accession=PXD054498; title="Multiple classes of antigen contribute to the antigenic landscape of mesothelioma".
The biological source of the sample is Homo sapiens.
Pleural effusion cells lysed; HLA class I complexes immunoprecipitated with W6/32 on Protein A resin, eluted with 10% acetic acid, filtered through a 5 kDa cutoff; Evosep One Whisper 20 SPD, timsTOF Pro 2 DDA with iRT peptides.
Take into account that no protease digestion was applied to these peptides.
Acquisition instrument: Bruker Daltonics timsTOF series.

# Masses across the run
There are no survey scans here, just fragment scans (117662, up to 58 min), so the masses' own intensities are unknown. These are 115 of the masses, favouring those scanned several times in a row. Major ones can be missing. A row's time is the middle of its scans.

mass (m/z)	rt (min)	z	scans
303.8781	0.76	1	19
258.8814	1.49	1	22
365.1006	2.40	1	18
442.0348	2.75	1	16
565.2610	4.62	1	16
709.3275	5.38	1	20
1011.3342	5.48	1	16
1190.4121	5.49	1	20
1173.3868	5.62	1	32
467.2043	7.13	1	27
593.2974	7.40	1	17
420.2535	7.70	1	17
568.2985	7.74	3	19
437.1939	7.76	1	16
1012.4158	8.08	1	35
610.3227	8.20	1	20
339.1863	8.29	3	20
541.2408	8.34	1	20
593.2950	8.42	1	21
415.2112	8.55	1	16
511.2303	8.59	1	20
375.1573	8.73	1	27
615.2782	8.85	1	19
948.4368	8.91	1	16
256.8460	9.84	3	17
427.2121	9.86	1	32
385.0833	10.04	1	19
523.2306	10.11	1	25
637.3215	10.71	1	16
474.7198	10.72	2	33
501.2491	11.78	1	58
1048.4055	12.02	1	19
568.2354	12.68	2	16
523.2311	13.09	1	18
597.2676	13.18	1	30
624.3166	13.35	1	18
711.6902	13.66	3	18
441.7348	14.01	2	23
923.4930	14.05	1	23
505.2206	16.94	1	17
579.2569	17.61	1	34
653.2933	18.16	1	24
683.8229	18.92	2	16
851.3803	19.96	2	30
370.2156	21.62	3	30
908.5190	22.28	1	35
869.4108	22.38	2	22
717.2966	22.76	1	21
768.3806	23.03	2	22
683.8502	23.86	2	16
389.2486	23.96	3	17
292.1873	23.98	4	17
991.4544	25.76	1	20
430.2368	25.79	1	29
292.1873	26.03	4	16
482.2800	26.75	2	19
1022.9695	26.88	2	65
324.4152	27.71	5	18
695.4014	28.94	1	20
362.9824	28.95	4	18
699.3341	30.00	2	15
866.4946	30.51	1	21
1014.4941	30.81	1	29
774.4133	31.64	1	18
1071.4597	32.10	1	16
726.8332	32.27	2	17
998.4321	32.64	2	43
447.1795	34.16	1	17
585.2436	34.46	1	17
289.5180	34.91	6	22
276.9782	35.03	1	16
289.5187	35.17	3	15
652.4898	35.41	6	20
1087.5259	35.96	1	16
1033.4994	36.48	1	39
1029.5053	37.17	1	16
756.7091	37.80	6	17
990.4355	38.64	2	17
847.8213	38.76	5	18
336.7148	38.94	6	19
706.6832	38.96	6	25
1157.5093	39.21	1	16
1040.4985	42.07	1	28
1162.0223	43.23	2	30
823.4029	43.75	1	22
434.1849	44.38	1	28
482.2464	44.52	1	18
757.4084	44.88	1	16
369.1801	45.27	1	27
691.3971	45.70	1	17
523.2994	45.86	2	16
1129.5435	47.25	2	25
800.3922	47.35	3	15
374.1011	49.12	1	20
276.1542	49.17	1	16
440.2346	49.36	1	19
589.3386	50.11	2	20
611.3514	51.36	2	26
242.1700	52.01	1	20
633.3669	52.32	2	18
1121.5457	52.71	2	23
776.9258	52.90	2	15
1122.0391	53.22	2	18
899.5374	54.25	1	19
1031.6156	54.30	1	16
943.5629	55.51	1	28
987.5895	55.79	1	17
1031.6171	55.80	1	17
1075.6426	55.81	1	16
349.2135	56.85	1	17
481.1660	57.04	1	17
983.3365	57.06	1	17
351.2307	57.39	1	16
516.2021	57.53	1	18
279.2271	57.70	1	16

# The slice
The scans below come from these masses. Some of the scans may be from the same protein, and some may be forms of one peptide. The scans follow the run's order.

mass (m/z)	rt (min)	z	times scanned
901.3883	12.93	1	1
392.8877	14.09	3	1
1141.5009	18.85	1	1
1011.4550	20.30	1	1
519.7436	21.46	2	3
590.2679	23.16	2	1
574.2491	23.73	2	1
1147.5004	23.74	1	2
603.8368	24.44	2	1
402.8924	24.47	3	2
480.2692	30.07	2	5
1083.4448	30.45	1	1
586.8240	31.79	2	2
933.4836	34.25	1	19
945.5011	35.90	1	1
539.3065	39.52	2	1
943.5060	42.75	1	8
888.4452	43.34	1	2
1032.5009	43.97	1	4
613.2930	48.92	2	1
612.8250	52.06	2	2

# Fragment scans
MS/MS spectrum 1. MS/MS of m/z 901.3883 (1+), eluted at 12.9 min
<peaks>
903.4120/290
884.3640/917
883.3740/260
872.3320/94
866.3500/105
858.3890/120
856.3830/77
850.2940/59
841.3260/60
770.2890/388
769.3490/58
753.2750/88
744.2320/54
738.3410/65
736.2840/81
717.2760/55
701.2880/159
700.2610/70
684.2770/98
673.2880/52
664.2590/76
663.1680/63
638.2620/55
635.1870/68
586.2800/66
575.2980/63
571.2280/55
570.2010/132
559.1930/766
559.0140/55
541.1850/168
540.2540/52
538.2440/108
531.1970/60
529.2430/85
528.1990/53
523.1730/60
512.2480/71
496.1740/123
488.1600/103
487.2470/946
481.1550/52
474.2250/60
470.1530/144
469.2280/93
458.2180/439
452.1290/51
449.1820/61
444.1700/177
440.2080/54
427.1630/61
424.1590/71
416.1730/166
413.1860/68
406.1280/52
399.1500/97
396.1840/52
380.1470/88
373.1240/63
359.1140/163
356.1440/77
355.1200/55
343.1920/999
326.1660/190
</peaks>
Peptide matches: {"AEDGADPNL": "firm, 99%"}
Protein: G2/mitotic-specific cyclin-B1 (CCNB1, P14635)
Peak identities: y3 343.19; b4-H2O 355.12; internal-DGAD 359.11; b4 373.12; a5 416.17; y4-H2O 440.21; b5 444.17; y4 458.22; y5-NH3 512.25; y5 529.24; a6 531.20; b6-H2O 541.19; b6 559.19; y6 586.28; b7-H2O 638.26; y7-NH3 684.28; y7 701.29; b8-NH3 753.28; b8 770.29; precursor-H2O 883.37; precursor-NH3 884.36

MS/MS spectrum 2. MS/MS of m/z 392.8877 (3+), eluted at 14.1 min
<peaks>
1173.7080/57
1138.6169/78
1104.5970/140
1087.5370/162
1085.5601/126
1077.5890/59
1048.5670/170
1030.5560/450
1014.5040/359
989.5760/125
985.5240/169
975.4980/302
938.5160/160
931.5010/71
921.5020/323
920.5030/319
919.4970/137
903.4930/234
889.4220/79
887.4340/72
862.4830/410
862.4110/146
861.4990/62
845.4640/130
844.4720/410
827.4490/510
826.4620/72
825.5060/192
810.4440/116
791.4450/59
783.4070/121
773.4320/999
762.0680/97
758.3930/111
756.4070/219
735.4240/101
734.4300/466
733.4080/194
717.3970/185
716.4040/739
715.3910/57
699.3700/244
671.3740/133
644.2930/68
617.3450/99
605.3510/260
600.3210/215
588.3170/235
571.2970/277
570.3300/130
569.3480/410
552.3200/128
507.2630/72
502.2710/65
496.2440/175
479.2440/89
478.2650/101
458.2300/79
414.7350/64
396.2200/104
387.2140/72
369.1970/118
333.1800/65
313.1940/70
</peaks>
Peptide matches: {"KQFGVRQKW": "firm, 99%"}
Protein: Eukaryotic translation initiation factor 3 subunit D (EIF3D, O15371)
Peak identities: internal-GVR 313.19; y2 333.18; y6²⁺ 387.21; b8-NH3²⁺ 478.27; y4-NH3 600.32; y4 617.35; b6-NH3 699.37; b6 716.40; b6 M+1 717.40; y6-NH3 756.41; y6 773.43; b7-H2O 826.46; b7-NH3 827.45; b7 844.47; b7 M+1 845.46; y7-NH3 903.49; y7 920.50; y7 M+1 921.50; y8 1048.57

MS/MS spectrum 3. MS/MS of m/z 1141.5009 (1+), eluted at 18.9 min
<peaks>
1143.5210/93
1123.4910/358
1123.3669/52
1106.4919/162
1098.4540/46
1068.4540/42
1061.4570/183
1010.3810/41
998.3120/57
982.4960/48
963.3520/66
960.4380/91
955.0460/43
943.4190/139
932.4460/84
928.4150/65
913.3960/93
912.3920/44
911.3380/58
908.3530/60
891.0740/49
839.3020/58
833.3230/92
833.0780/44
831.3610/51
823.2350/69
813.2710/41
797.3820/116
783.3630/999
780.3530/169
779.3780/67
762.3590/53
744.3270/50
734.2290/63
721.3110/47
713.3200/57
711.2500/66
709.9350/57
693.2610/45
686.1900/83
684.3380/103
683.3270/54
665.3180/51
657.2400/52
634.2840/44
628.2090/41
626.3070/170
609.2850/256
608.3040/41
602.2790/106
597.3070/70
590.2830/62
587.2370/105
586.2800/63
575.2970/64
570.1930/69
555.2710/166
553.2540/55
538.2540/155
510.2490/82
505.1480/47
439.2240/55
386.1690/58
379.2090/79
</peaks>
Peptide matches: {"QTEPVAGNYY": "firm, 99%"}
Protein: Lysosomal alpha-mannosidase (MAN2B1, O00754)
Peak identities: internal-PVAGN 439.22; b5-NH3 538.25; b5 555.27; y5 587.24; internal-PVAGNY 602.28; b6-H2O 608.30; b6-NH3 609.29; b6 626.31; b7-H2O 665.32; b7 683.33; b8-H2O 779.38; b8-NH3 780.35; y7 783.36; b8 797.38; y8 912.39; a9 932.45; b9-NH3 943.42; b9 960.44; precursor-H2O 1123.49

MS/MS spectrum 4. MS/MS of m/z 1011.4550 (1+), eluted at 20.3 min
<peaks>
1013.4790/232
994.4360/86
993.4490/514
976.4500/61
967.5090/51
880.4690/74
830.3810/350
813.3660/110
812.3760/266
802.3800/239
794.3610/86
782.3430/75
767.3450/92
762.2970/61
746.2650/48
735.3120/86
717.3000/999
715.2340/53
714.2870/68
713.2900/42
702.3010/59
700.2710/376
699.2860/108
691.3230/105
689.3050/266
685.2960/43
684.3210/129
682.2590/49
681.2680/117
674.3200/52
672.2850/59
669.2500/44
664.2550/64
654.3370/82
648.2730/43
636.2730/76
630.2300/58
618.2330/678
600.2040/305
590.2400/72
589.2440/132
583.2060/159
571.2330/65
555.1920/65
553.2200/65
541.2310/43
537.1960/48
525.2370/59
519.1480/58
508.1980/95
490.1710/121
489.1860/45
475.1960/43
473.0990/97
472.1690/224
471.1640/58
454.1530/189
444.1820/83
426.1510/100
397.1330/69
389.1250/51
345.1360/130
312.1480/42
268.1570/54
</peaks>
Peptide matches: {"QTDSGEVLY": "firm, 99%"}
Protein: Structure-specific endonuclease subunit SLX4 (SLX4, Q8IY92)
Peak identities: b3 345.14; internal-DSGE 389.13; b5-H2O 471.16; b5-NH3 472.17; b5 489.19; a6 590.24; b6-H2O 600.20; b6 618.23; a7 689.31; b7-H2O 699.29; b7-NH3 700.27; b7 717.30; y7 782.34; a8 802.38; b8-H2O 812.38; b8-NH3 813.37; b8 830.38; precursor-H2O 993.45; precursor-NH3 994.44

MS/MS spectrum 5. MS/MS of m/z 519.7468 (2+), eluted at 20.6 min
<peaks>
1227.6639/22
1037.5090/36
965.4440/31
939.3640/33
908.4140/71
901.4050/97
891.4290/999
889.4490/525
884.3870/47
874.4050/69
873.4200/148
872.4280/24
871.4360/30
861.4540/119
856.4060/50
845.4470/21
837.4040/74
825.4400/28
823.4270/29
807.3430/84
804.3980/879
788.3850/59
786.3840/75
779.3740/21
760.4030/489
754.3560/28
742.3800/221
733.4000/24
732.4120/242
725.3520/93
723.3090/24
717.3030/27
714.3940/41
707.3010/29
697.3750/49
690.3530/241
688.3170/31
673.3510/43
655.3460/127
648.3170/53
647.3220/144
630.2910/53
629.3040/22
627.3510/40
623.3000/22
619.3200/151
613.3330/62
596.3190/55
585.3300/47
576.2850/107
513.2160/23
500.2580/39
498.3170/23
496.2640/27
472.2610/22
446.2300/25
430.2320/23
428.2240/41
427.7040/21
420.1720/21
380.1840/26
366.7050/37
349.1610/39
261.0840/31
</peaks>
Peptide matches: {"FSNARALEM": "firm, 99%"}
Protein: Zinc finger protein ZFPM2 (ZFPM2, Q8WW38)
Peak identities: y2-H2O 261.08; b5 576.29; y5 619.32; b6-H2O 629.30; b6-NH3 630.29; b6 647.32; b6 M+1 648.32; y6 690.35; a7 732.41; b7 760.40; y7-H2O 786.38; y7 804.40; a8 861.45; b8-H2O 871.44; b8-NH3 872.43; y8-H2O 873.42; y8-NH3 874.41; b8 889.45; y8 891.43

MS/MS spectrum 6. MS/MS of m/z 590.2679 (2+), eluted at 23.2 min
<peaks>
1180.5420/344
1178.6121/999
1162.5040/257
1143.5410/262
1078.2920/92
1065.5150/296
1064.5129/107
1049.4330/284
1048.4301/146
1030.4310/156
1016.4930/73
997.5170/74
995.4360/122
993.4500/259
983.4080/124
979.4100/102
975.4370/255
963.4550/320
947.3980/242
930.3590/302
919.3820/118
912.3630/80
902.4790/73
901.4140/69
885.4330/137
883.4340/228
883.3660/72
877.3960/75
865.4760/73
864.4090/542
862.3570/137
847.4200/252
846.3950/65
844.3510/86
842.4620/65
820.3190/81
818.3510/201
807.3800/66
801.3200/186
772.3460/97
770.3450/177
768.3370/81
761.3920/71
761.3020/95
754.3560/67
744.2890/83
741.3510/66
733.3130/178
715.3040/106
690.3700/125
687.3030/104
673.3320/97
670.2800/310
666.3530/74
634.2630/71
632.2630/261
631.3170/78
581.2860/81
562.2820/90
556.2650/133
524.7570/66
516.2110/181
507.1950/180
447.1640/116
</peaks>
Peptide matches: {"WEGKADMETL": "firm, 99%"}
Protein: Threonine--tRNA ligase 1, cytoplasmic (TARS1, P26639)
Peak identities: b9-NH3²⁺ 516.21; b6-NH3 670.28; b6 687.30; b7-NH3 801.32; y7 807.38; b7 818.35; y8-H2O 846.40; y8 864.41; a8 919.38; b8-NH3 930.36; b8 947.40; y9-H2O 975.44; y9 993.45; b9-H2O 1030.43; b9 1048.43

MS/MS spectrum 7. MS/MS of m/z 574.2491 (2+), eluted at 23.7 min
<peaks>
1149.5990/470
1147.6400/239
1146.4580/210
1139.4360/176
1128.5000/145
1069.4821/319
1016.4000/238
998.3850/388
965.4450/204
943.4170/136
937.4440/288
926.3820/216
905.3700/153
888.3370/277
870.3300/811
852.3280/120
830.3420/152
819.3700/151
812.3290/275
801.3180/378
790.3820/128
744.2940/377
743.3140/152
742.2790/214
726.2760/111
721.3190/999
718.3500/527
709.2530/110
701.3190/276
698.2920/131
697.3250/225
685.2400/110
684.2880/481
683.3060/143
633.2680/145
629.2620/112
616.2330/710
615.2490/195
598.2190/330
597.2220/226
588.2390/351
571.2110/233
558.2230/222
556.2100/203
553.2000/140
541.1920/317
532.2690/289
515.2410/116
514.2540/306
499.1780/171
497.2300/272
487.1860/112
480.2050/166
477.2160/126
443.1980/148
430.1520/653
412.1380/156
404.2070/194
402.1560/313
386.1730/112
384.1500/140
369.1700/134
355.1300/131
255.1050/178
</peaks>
Peptide matches: {"GEDGAWQGSQL": "firm, 99%"}
Protein: Serine/threonine-protein phosphatase 6 regulatory subunit 1 (PPP6R1, Q9UPN7)
Peak identities: a5 402.16; y4 404.21; b5-H2O 412.14; b5 430.15; internal-GAWQ 443.20; y5-H2O 514.25; y5-NH3 515.24; y5 532.27; a6 588.24; b6-H2O 598.22; b6 616.23; y6-NH3 701.32; y6 718.35; b7-H2O 726.28; b7 744.29; b8 801.32; b9-H2O 870.33; b9 888.34; y9-H2O 943.42; b10-H2O 998.39; b10 1016.40

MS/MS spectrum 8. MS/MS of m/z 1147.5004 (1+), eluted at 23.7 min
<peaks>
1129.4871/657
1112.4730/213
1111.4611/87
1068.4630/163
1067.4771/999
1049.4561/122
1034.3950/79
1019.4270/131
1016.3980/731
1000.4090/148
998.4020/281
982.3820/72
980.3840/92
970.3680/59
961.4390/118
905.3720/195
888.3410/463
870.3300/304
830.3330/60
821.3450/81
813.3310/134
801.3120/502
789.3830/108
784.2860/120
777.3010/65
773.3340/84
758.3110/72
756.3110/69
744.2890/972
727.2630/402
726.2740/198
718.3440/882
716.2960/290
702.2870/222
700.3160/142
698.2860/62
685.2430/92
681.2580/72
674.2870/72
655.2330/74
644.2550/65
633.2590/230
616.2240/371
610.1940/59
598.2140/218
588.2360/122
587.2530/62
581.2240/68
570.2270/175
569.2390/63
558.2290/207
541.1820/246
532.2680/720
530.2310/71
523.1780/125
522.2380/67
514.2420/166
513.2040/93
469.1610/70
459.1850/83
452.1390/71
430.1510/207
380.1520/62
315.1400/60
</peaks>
Same neutral mass as scan 7, in a different charge state and at about the same time. The peaks in common include that scan's b5, b6, b7, b8, b9, b10, y5 and y6.
Peptide matches: {"GEDGAWQGSQL": "firm, 99%"}
Protein: Serine/threonine-protein phosphatase 6 regulatory subunit 1 (PPP6R1, Q9UPN7)
Peak identities: internal-WQ 315.14; b5 430.15; y5 532.27; a6 588.24; b6-H2O 598.21; b6 616.22; a7 716.30; y6 718.34; b7-H2O 726.27; b7-NH3 727.26; b7 744.29; b8-NH3 784.29; y7 789.38; b8 801.31; b9-H2O 870.33; b9 888.34; y9 961.44; b10 1016.40; precursor-H2O 1129.49

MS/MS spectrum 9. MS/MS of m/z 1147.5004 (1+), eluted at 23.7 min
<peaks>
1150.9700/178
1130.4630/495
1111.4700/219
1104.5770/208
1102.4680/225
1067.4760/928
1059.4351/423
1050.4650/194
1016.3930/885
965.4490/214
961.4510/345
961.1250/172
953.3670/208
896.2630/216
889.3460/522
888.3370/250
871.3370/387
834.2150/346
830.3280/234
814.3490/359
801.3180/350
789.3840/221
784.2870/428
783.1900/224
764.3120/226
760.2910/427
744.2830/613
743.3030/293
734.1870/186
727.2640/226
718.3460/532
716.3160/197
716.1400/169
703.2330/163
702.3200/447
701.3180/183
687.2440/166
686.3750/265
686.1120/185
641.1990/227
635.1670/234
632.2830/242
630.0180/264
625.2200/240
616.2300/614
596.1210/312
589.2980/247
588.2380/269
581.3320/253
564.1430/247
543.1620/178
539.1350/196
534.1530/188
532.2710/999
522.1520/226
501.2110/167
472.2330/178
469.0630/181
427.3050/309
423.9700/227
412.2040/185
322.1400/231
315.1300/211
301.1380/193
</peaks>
Same precursor as scan 8 and at about the same time. Recurring here: that scan's b7, b8, b9, b10, y5, y6, y7 and y9.
Peptide matches: {"GEDGAWQGSQL": "firm, 99%"}
Protein: Serine/threonine-protein phosphatase 6 regulatory subunit 1 (PPP6R1, Q9UPN7)
Peak identities: y5 532.27; a6 588.24; b6 616.23; y6-NH3 701.32; y6 718.35; b7-NH3 727.26; b7 744.28; b8-NH3 784.29; y7 789.38; b8 801.32; b9-NH3 871.34; b9 888.34; y9 961.45; b10 1016.39; precursor-NH3 1130.46

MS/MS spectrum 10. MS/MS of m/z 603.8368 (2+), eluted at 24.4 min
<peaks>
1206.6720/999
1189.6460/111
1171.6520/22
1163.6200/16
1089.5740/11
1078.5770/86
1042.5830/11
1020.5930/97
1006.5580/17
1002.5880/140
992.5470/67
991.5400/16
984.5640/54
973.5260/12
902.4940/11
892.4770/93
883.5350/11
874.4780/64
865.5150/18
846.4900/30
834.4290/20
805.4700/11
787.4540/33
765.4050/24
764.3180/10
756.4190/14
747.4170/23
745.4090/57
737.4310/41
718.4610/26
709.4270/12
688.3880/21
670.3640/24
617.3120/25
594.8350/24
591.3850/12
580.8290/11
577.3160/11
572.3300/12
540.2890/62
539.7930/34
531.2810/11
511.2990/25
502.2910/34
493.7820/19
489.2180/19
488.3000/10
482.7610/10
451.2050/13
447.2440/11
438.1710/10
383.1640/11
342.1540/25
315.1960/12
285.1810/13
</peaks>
Peptide matches: {"KSVFKKFHW": "firm, 99%"}
Protein: SWI/SNF-related matrix-associated actin-dependent regulator of chromatin subfamily A member 1 (SMARCA1, P28370)
Peak identities: b3 315.20; y2 342.15; y3 489.22; y8-NH3²⁺ 531.28; y8²⁺ 539.79; precursor-H2O²⁺ 594.84; y4 617.31; b6 718.46; y5 745.41; b7 865.52; y6 892.48; b8-H2O 984.56; y7 991.54; b8 1002.59; y8 1078.58; precursor 1206.67

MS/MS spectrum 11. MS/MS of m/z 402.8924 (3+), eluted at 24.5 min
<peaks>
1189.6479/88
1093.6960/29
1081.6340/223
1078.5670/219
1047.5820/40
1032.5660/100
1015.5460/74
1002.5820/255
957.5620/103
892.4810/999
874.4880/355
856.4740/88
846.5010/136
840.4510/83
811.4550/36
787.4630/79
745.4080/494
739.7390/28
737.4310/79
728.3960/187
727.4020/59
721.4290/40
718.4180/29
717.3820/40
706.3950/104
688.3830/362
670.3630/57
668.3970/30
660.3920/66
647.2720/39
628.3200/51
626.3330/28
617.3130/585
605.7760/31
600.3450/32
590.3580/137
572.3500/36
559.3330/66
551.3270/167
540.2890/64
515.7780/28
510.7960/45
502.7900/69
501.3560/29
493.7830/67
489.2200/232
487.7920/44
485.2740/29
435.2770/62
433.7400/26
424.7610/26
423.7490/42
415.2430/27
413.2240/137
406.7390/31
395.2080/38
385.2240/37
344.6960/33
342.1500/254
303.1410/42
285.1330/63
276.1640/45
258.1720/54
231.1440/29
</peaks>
The same neutral mass as scan 10, at another charge and at about the same time. The peaks in common include scan 10's b8, y2, y3, y4, y5, y6 and y8.
Peptide matches: {"KSVFKKFHW": "firm, 99%"}
Protein: SWI/SNF-related matrix-associated actin-dependent regulator of chromatin subfamily A member 1 (SMARCA1, P28370)
Peak identities: internal-FK 276.16; internal-FH 285.13; y2 342.15; internal-KFH 413.22; b7-NH3²⁺ 424.76; y3 489.22; internal-FKKF 551.33; b5-H2O 572.35; b5 590.36; y4 617.31; y5-NH3 728.40; y5 745.41; y6 892.48; b8 1002.58; y8 1078.57

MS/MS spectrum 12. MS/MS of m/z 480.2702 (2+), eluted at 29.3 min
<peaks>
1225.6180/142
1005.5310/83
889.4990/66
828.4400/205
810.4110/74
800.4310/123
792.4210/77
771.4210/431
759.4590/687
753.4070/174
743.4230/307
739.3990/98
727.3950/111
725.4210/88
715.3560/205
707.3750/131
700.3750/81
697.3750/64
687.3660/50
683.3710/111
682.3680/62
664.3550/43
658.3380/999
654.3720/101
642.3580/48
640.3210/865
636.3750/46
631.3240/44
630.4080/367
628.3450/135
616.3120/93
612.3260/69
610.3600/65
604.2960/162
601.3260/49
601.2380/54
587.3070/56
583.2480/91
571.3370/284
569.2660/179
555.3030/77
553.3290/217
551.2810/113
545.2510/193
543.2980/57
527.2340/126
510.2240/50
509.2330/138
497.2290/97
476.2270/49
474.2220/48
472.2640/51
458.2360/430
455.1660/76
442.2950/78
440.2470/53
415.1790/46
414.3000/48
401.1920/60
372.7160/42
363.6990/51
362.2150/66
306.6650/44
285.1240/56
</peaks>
Peptide matches: {"AEEKSLIGL": "firm, 99%"}
Protein: UNC93-like protein MFSD11 (MFSD11, O43934)
Peak identities: internal-KSLI 442.30; internal-EEKS 474.22; b5-H2O 527.23; b5 545.25; y6 630.41; b6-H2O 640.32; b6 658.34; a7 743.42; b7-H2O 753.41; y7 759.46; b7 771.42; b8 828.44

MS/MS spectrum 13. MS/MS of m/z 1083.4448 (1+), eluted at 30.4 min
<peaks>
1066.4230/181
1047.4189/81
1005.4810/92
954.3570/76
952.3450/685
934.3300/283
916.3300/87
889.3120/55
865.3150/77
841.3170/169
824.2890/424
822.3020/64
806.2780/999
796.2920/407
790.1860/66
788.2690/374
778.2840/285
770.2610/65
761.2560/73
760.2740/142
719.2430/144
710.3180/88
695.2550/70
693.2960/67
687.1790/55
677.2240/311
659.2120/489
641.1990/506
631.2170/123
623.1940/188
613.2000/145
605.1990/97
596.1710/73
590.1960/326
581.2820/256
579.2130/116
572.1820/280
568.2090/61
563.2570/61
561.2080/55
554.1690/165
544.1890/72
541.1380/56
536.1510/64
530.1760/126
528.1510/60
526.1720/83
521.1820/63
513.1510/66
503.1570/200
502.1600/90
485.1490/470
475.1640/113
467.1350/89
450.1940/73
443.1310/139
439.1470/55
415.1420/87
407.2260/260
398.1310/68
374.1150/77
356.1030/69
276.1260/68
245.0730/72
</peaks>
Peptide matches: {"EEDESSFQL": "firm, 99%"}
Protein: Eukaryotic translation initiation factor 3 subunit D (EIF3D, O15371)
Peak identities: internal-ED 245.07; b3 374.12; y3 407.23; internal-SSFQ 450.19; a4 475.16; b4-H2O 485.15; b4 503.16; b5-H2O 572.18; y5 581.28; b5 590.20; b6-H2O 659.21; b6 677.22; y6-NH3 693.30; y6 710.32; a7 796.29; b7-H2O 806.28; b7 824.29; b8-H2O 934.33; b8 952.35; precursor-NH3 1066.42

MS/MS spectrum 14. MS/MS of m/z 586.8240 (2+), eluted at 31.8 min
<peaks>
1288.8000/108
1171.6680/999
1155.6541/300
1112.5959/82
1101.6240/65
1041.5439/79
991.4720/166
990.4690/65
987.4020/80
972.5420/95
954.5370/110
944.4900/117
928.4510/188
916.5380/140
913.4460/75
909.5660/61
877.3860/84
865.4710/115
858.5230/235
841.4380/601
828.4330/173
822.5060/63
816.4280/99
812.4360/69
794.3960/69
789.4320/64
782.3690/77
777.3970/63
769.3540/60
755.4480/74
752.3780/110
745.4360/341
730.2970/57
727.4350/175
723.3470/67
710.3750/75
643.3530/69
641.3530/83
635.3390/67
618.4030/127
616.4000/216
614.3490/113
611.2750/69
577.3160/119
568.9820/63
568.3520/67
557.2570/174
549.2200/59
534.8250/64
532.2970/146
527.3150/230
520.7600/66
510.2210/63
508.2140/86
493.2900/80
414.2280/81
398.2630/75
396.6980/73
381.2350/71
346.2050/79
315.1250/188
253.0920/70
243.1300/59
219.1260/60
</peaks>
Peptide matches: {"AENLEGKVISL": "firm, 99%"}
Protein: Thyroid receptor-interacting protein 11 (TRIP11, Q15643)
Peak identities: y2 219.13; b3 315.13; internal-EGKV 414.23; b5 557.26; y6 616.40; y7-H2O 727.44; y7 745.44; b8 841.44; y8 858.52; b9 954.54; y9 972.54; b10 1041.54; y10 1101.62

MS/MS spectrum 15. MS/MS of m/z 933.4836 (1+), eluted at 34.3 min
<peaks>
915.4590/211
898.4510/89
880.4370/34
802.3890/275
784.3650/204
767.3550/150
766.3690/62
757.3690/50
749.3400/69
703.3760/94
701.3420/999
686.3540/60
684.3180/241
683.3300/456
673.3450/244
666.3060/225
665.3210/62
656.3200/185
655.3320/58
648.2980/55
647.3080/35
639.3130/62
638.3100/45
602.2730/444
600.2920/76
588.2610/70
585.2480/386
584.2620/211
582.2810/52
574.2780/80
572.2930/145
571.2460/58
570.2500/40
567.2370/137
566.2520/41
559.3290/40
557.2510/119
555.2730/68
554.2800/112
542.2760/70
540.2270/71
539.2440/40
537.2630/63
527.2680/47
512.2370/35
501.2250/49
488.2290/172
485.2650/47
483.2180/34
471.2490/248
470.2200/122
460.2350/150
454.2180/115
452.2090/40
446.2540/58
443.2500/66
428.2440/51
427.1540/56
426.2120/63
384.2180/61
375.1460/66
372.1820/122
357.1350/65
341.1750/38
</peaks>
Peptide matches: {"TESGLNVTL": "firm, 99%"}
Protein: Poly(rC)-binding protein 1 (PCBP1, Q15365)
Peak identities: b4-H2O 357.14; internal-SGLN 372.18; b4 375.15; internal-GLNV 384.22; y4-H2O 428.24; y4 446.25; a5 460.24; b5-H2O 470.22; b5 488.23; y5 559.33; a6 574.28; b6-H2O 584.26; b6-NH3 585.25; b6 602.27; a7 673.35; b7-H2O 683.33; b7-NH3 684.32; y7-NH3 686.35; b7 701.34; y7 703.38; b8-H2O 784.37; b8 802.39; precursor-H2O 915.46

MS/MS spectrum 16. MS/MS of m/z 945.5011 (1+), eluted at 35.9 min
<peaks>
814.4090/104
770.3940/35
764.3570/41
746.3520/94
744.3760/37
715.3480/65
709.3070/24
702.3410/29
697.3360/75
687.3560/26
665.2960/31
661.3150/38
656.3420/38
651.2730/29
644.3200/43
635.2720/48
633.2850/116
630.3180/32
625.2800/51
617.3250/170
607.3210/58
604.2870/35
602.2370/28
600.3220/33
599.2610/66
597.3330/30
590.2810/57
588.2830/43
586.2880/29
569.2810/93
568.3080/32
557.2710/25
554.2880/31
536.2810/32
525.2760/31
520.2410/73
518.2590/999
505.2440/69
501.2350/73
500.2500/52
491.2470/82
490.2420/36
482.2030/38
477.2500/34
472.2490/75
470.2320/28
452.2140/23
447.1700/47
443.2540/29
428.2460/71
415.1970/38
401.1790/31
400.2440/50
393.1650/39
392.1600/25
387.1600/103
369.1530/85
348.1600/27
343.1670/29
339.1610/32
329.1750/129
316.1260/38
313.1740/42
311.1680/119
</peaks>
Peptide matches: {"LSQVPMSAL": "firm, 98%"}
Protein: FMR1-interacting protein NUFIP2 (NUFIP2, Q7Z417)
Peak identities: internal-PMS 316.13; b3 329.18; internal-PMSA 387.16; internal-VPMS 415.20; b4 428.25; y5-H2O 500.25; y5 518.26; y6 617.33; b6 656.34; b8 814.41

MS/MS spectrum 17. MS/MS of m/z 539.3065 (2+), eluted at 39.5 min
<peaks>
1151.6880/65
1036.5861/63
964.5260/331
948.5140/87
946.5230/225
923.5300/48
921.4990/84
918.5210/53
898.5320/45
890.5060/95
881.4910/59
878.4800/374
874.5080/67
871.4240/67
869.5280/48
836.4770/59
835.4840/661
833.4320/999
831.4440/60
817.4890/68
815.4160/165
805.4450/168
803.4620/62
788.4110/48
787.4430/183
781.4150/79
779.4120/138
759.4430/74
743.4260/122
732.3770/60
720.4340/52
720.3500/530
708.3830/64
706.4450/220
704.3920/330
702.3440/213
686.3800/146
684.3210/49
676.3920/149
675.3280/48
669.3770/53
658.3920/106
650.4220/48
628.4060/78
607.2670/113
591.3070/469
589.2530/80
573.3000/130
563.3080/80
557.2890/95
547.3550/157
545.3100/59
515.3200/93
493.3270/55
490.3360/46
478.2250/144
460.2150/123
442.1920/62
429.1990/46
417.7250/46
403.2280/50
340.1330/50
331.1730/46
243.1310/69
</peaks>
Peptide matches: {"LEEGKYLIL": "firm, 99%"}
Protein: Eukaryotic translation initiation factor 3 subunit D (EIF3D, O15371)
Peak identities: b2 243.13; b4 429.20; internal-EGKY 478.23; b5 557.29; b6-H2O 702.34; y6 706.45; b6 720.35; a7 805.45; b7-H2O 815.42; b7 833.43; y7 835.48; y7 M+1 836.48; a8 918.52; b8 946.52; y8 964.53

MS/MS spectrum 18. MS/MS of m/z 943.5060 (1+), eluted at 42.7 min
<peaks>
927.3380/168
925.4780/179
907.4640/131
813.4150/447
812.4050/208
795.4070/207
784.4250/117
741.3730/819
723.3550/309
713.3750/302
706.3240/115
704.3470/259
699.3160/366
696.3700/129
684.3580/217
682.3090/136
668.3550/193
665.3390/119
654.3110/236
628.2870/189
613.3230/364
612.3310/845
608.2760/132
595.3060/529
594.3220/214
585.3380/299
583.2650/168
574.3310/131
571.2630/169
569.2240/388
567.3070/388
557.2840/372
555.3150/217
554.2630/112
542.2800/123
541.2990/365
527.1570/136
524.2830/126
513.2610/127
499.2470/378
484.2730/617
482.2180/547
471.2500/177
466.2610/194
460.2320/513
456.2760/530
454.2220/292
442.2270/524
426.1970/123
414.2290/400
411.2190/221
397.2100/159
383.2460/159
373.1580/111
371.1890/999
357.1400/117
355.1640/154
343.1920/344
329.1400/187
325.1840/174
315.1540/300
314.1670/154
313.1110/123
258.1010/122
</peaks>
Peptide matches: {"AEGLLQEAL": "fair, 75%", "EQLLQEAI": "speculative, 20%"}
The evidence is split between these peptides.
Protein: Coatomer subunit epsilon (COPE, O14579), if the peptide is right
Peak identities (top candidate): b3 258.10; y3-H2O 314.17; internal-QEA 329.14; a4 343.19; b4 371.19; y4-H2O 442.23; a5 456.28; y4 460.23; b5-H2O 466.26; b5 484.27; y5-H2O 555.32; b6-H2O 594.32; b6-NH3 595.31; b6 612.33; a7 713.38; b7-H2O 723.36; b7 741.37; b8 812.41; precursor-H2O 925.48

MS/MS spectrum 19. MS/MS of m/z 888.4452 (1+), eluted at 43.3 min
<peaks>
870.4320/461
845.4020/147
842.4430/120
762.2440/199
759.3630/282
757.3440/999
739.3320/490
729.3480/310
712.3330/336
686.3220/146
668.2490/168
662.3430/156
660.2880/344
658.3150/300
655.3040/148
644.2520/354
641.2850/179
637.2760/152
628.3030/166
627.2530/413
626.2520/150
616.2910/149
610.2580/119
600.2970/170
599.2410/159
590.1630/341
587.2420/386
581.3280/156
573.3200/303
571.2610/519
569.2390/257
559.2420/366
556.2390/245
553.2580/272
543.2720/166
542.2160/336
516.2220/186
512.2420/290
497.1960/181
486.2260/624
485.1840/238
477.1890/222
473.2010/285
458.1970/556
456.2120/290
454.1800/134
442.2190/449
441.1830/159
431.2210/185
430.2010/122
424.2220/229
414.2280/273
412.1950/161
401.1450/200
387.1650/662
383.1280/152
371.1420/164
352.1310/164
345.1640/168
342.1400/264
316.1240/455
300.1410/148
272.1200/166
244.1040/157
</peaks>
Peptide matches: {"WEAAEGLL": "firm, 99%"}
Protein: Coatomer subunit epsilon (COPE, O14579)
Peak identities: internal-EAA 272.12; b2 316.12; b3 387.17; a4 430.20; b4 458.20; a5 559.24; b5-H2O 569.24; y6 573.32; b5 587.24; b6-H2O 626.25; b6 644.25; a7 729.35; b7-H2O 739.33; b7 757.34; precursor-H2O 870.43

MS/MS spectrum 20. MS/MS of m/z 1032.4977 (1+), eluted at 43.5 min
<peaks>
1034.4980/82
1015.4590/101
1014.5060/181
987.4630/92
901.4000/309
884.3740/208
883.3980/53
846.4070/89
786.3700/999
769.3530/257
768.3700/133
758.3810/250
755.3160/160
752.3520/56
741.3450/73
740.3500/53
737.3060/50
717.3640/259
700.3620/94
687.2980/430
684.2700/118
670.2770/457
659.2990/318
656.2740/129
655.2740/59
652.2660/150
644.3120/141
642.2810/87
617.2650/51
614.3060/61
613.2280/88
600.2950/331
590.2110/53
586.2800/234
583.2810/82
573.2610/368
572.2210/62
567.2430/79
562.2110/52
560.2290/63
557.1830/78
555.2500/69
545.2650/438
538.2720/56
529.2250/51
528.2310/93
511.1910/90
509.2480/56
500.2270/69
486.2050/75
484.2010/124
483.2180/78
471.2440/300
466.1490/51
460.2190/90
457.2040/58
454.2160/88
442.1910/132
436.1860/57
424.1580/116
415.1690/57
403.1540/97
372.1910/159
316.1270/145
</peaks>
Peptide matches: {"WESGINVDL": "firm, 99%"}
Protein: Zinc transporter ZIP6 (SLC39A6, Q13433)
Peak identities: b2 316.13; b3 403.15; a5 545.27; b5-H2O 555.25; b5 573.26; a6 659.30; b6-NH3 670.28; b6 687.30; y7-NH3 700.36; y7 717.36; a7 758.38; b7-H2O 768.37; b7-NH3 769.35; b7 786.37; y8 846.41; b8-H2O 883.40; b8-NH3 884.37; b8 901.40; precursor-NH3 1015.46

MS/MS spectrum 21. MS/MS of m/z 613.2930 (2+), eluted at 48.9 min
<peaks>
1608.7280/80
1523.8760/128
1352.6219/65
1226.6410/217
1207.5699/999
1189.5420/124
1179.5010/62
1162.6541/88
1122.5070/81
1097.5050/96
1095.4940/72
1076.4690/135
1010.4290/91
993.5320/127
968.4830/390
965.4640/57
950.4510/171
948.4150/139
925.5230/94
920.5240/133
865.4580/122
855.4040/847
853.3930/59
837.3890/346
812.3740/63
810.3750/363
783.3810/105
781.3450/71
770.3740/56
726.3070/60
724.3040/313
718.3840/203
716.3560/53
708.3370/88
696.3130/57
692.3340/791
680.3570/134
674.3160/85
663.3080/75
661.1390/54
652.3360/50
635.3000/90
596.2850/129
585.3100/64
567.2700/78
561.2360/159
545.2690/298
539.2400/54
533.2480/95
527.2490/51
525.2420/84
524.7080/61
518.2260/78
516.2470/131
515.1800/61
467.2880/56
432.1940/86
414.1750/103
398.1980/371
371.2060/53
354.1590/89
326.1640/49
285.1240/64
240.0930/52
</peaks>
Peptide matches: {"QELYFFHEL": "firm, 99%"}
Protein: Threonine--tRNA ligase 1, cytoplasmic (TARS1, P26639)
Peak identities: b2-H2O 240.09; b3-NH3 354.16; b3 371.21; y3 398.20; internal-FHE 414.18; internal-FFH 432.19; b4-H2O 516.25; y4-H2O 527.25; b8-NH3²⁺ 539.24; y4 545.27; internal-FFHE 561.24; b5-H2O 663.31; y5-H2O 674.32; y5 692.33; b6-H2O 810.38; y6-H2O 837.39; y6 855.40; b7-NH3 948.42; y7-H2O 950.45; b7 965.46; y7 968.48; b8-H2O 1076.47; y8 1097.51

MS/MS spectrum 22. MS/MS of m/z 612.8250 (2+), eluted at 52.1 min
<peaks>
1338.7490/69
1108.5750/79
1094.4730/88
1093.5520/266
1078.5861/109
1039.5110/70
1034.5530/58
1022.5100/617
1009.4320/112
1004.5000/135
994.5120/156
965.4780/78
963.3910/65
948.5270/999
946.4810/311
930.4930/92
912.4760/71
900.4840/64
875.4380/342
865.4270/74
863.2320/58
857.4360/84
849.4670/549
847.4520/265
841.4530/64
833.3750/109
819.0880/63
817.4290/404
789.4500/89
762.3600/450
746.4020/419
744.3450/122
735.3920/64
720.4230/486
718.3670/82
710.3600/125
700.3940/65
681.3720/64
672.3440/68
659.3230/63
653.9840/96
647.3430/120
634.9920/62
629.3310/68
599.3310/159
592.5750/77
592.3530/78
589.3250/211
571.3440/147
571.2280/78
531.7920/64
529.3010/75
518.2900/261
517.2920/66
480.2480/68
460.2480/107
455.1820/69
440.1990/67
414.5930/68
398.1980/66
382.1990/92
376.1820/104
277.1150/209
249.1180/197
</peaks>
Peptide matches: {"FEVEKELFAL": "firm, 99%"}
Protein: Threonine--tRNA ligase 1, cytoplasmic (TARS1, P26639)
Peak identities: a2 249.12; b2 277.12; b3 376.18; internal-KELF 518.29; y6 720.42; b6-H2O 744.35; b6 762.36; a7 847.45; y7 849.47; b7-H2O 857.44; b7 875.44; y8 948.53; a8 994.51; b8-H2O 1004.50; b8 1022.51; b9 1093.55

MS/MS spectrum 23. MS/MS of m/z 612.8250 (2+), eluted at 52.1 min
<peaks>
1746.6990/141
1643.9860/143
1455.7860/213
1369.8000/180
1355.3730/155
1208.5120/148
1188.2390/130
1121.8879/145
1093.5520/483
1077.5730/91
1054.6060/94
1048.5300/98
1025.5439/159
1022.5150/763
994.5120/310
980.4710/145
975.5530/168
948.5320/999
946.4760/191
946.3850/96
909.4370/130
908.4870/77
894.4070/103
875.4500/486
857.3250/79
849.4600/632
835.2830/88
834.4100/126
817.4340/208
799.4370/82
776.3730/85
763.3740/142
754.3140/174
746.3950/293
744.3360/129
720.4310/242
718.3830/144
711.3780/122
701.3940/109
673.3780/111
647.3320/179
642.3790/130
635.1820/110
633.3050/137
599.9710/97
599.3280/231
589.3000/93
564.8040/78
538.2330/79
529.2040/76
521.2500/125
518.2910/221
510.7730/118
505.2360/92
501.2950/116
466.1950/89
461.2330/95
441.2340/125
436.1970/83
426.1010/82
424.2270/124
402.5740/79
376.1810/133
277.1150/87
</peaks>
Same precursor as scan 22 and at about the same time. The peaks in common include scan 22's b2, b3, b7, b8, b9, y6, y7 and y8.
Peptide matches: {"FEVEKELFAL": "firm, 98%"}
Protein: Threonine--tRNA ligase 1, cytoplasmic (TARS1, P26639)
Peak identities: b2 277.12; b3 376.18; internal-ELFA 461.23; b4 505.24; internal-KELF 518.29; b5 633.31; y6 720.43; b6-H2O 744.34; y7 849.46; b7 875.45; y8 948.53; a8 994.51; b8 1022.52; y9 1077.57; b9 1093.55

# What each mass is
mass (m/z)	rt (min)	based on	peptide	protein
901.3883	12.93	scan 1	AEDGADPNL	CCNB1
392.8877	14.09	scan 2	KQFGVRQKW	EIF3D
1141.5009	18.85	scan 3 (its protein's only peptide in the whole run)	QTEPVAGNYY	MAN2B1 (rests on one peptide)
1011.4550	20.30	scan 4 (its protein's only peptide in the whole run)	QTDSGEVLY	SLX4 (rests on one peptide)
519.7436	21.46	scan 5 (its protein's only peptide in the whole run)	FSNARALEM	ZFPM2 (rests on one peptide)
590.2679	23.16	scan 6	WEGKADMETL	TARS1
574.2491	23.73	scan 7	GEDGAWQGSQL	PPP6R1
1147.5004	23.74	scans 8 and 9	GEDGAWQGSQL	PPP6R1
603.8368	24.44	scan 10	KSVFKKFHW	SMARCA1
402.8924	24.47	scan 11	KSVFKKFHW	SMARCA1
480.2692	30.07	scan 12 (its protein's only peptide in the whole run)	AEEKSLIGL	MFSD11 (rests on one peptide)
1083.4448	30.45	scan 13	EEDESSFQL	EIF3D
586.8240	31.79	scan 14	AENLEGKVISL	TRIP11
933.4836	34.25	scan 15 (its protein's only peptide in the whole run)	TESGLNVTL	PCBP1 (rests on one peptide)
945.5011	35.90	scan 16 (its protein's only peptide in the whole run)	LSQVPMSAL	NUFIP2 (rests on one peptide)
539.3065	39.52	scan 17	LEEGKYLIL	EIF3D
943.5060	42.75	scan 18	AEGLLQEAL (uncertain)	COPE, if the peptide is right
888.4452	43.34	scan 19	WEAAEGLL	COPE
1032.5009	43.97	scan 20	WESGINVDL	SLC39A6
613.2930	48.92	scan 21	QELYFFHEL	TARS1
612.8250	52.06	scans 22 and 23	FEVEKELFAL	TARS1

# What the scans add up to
- Scans 2, 13 and 17: 3 peptides of Eukaryotic translation initiation factor 3 subunit D (EIF3D, O15371). These scans cover residues 74-82, 142-150 and 501-509 of its 548 residues.
- Scans 6, 21, 22 and 23: 3 peptides of Threonine--tRNA ligase 1, cytoplasmic (TARS1, P26639). These scans cover residues 285-294, 330-338 and 399-408 of its 723 residues.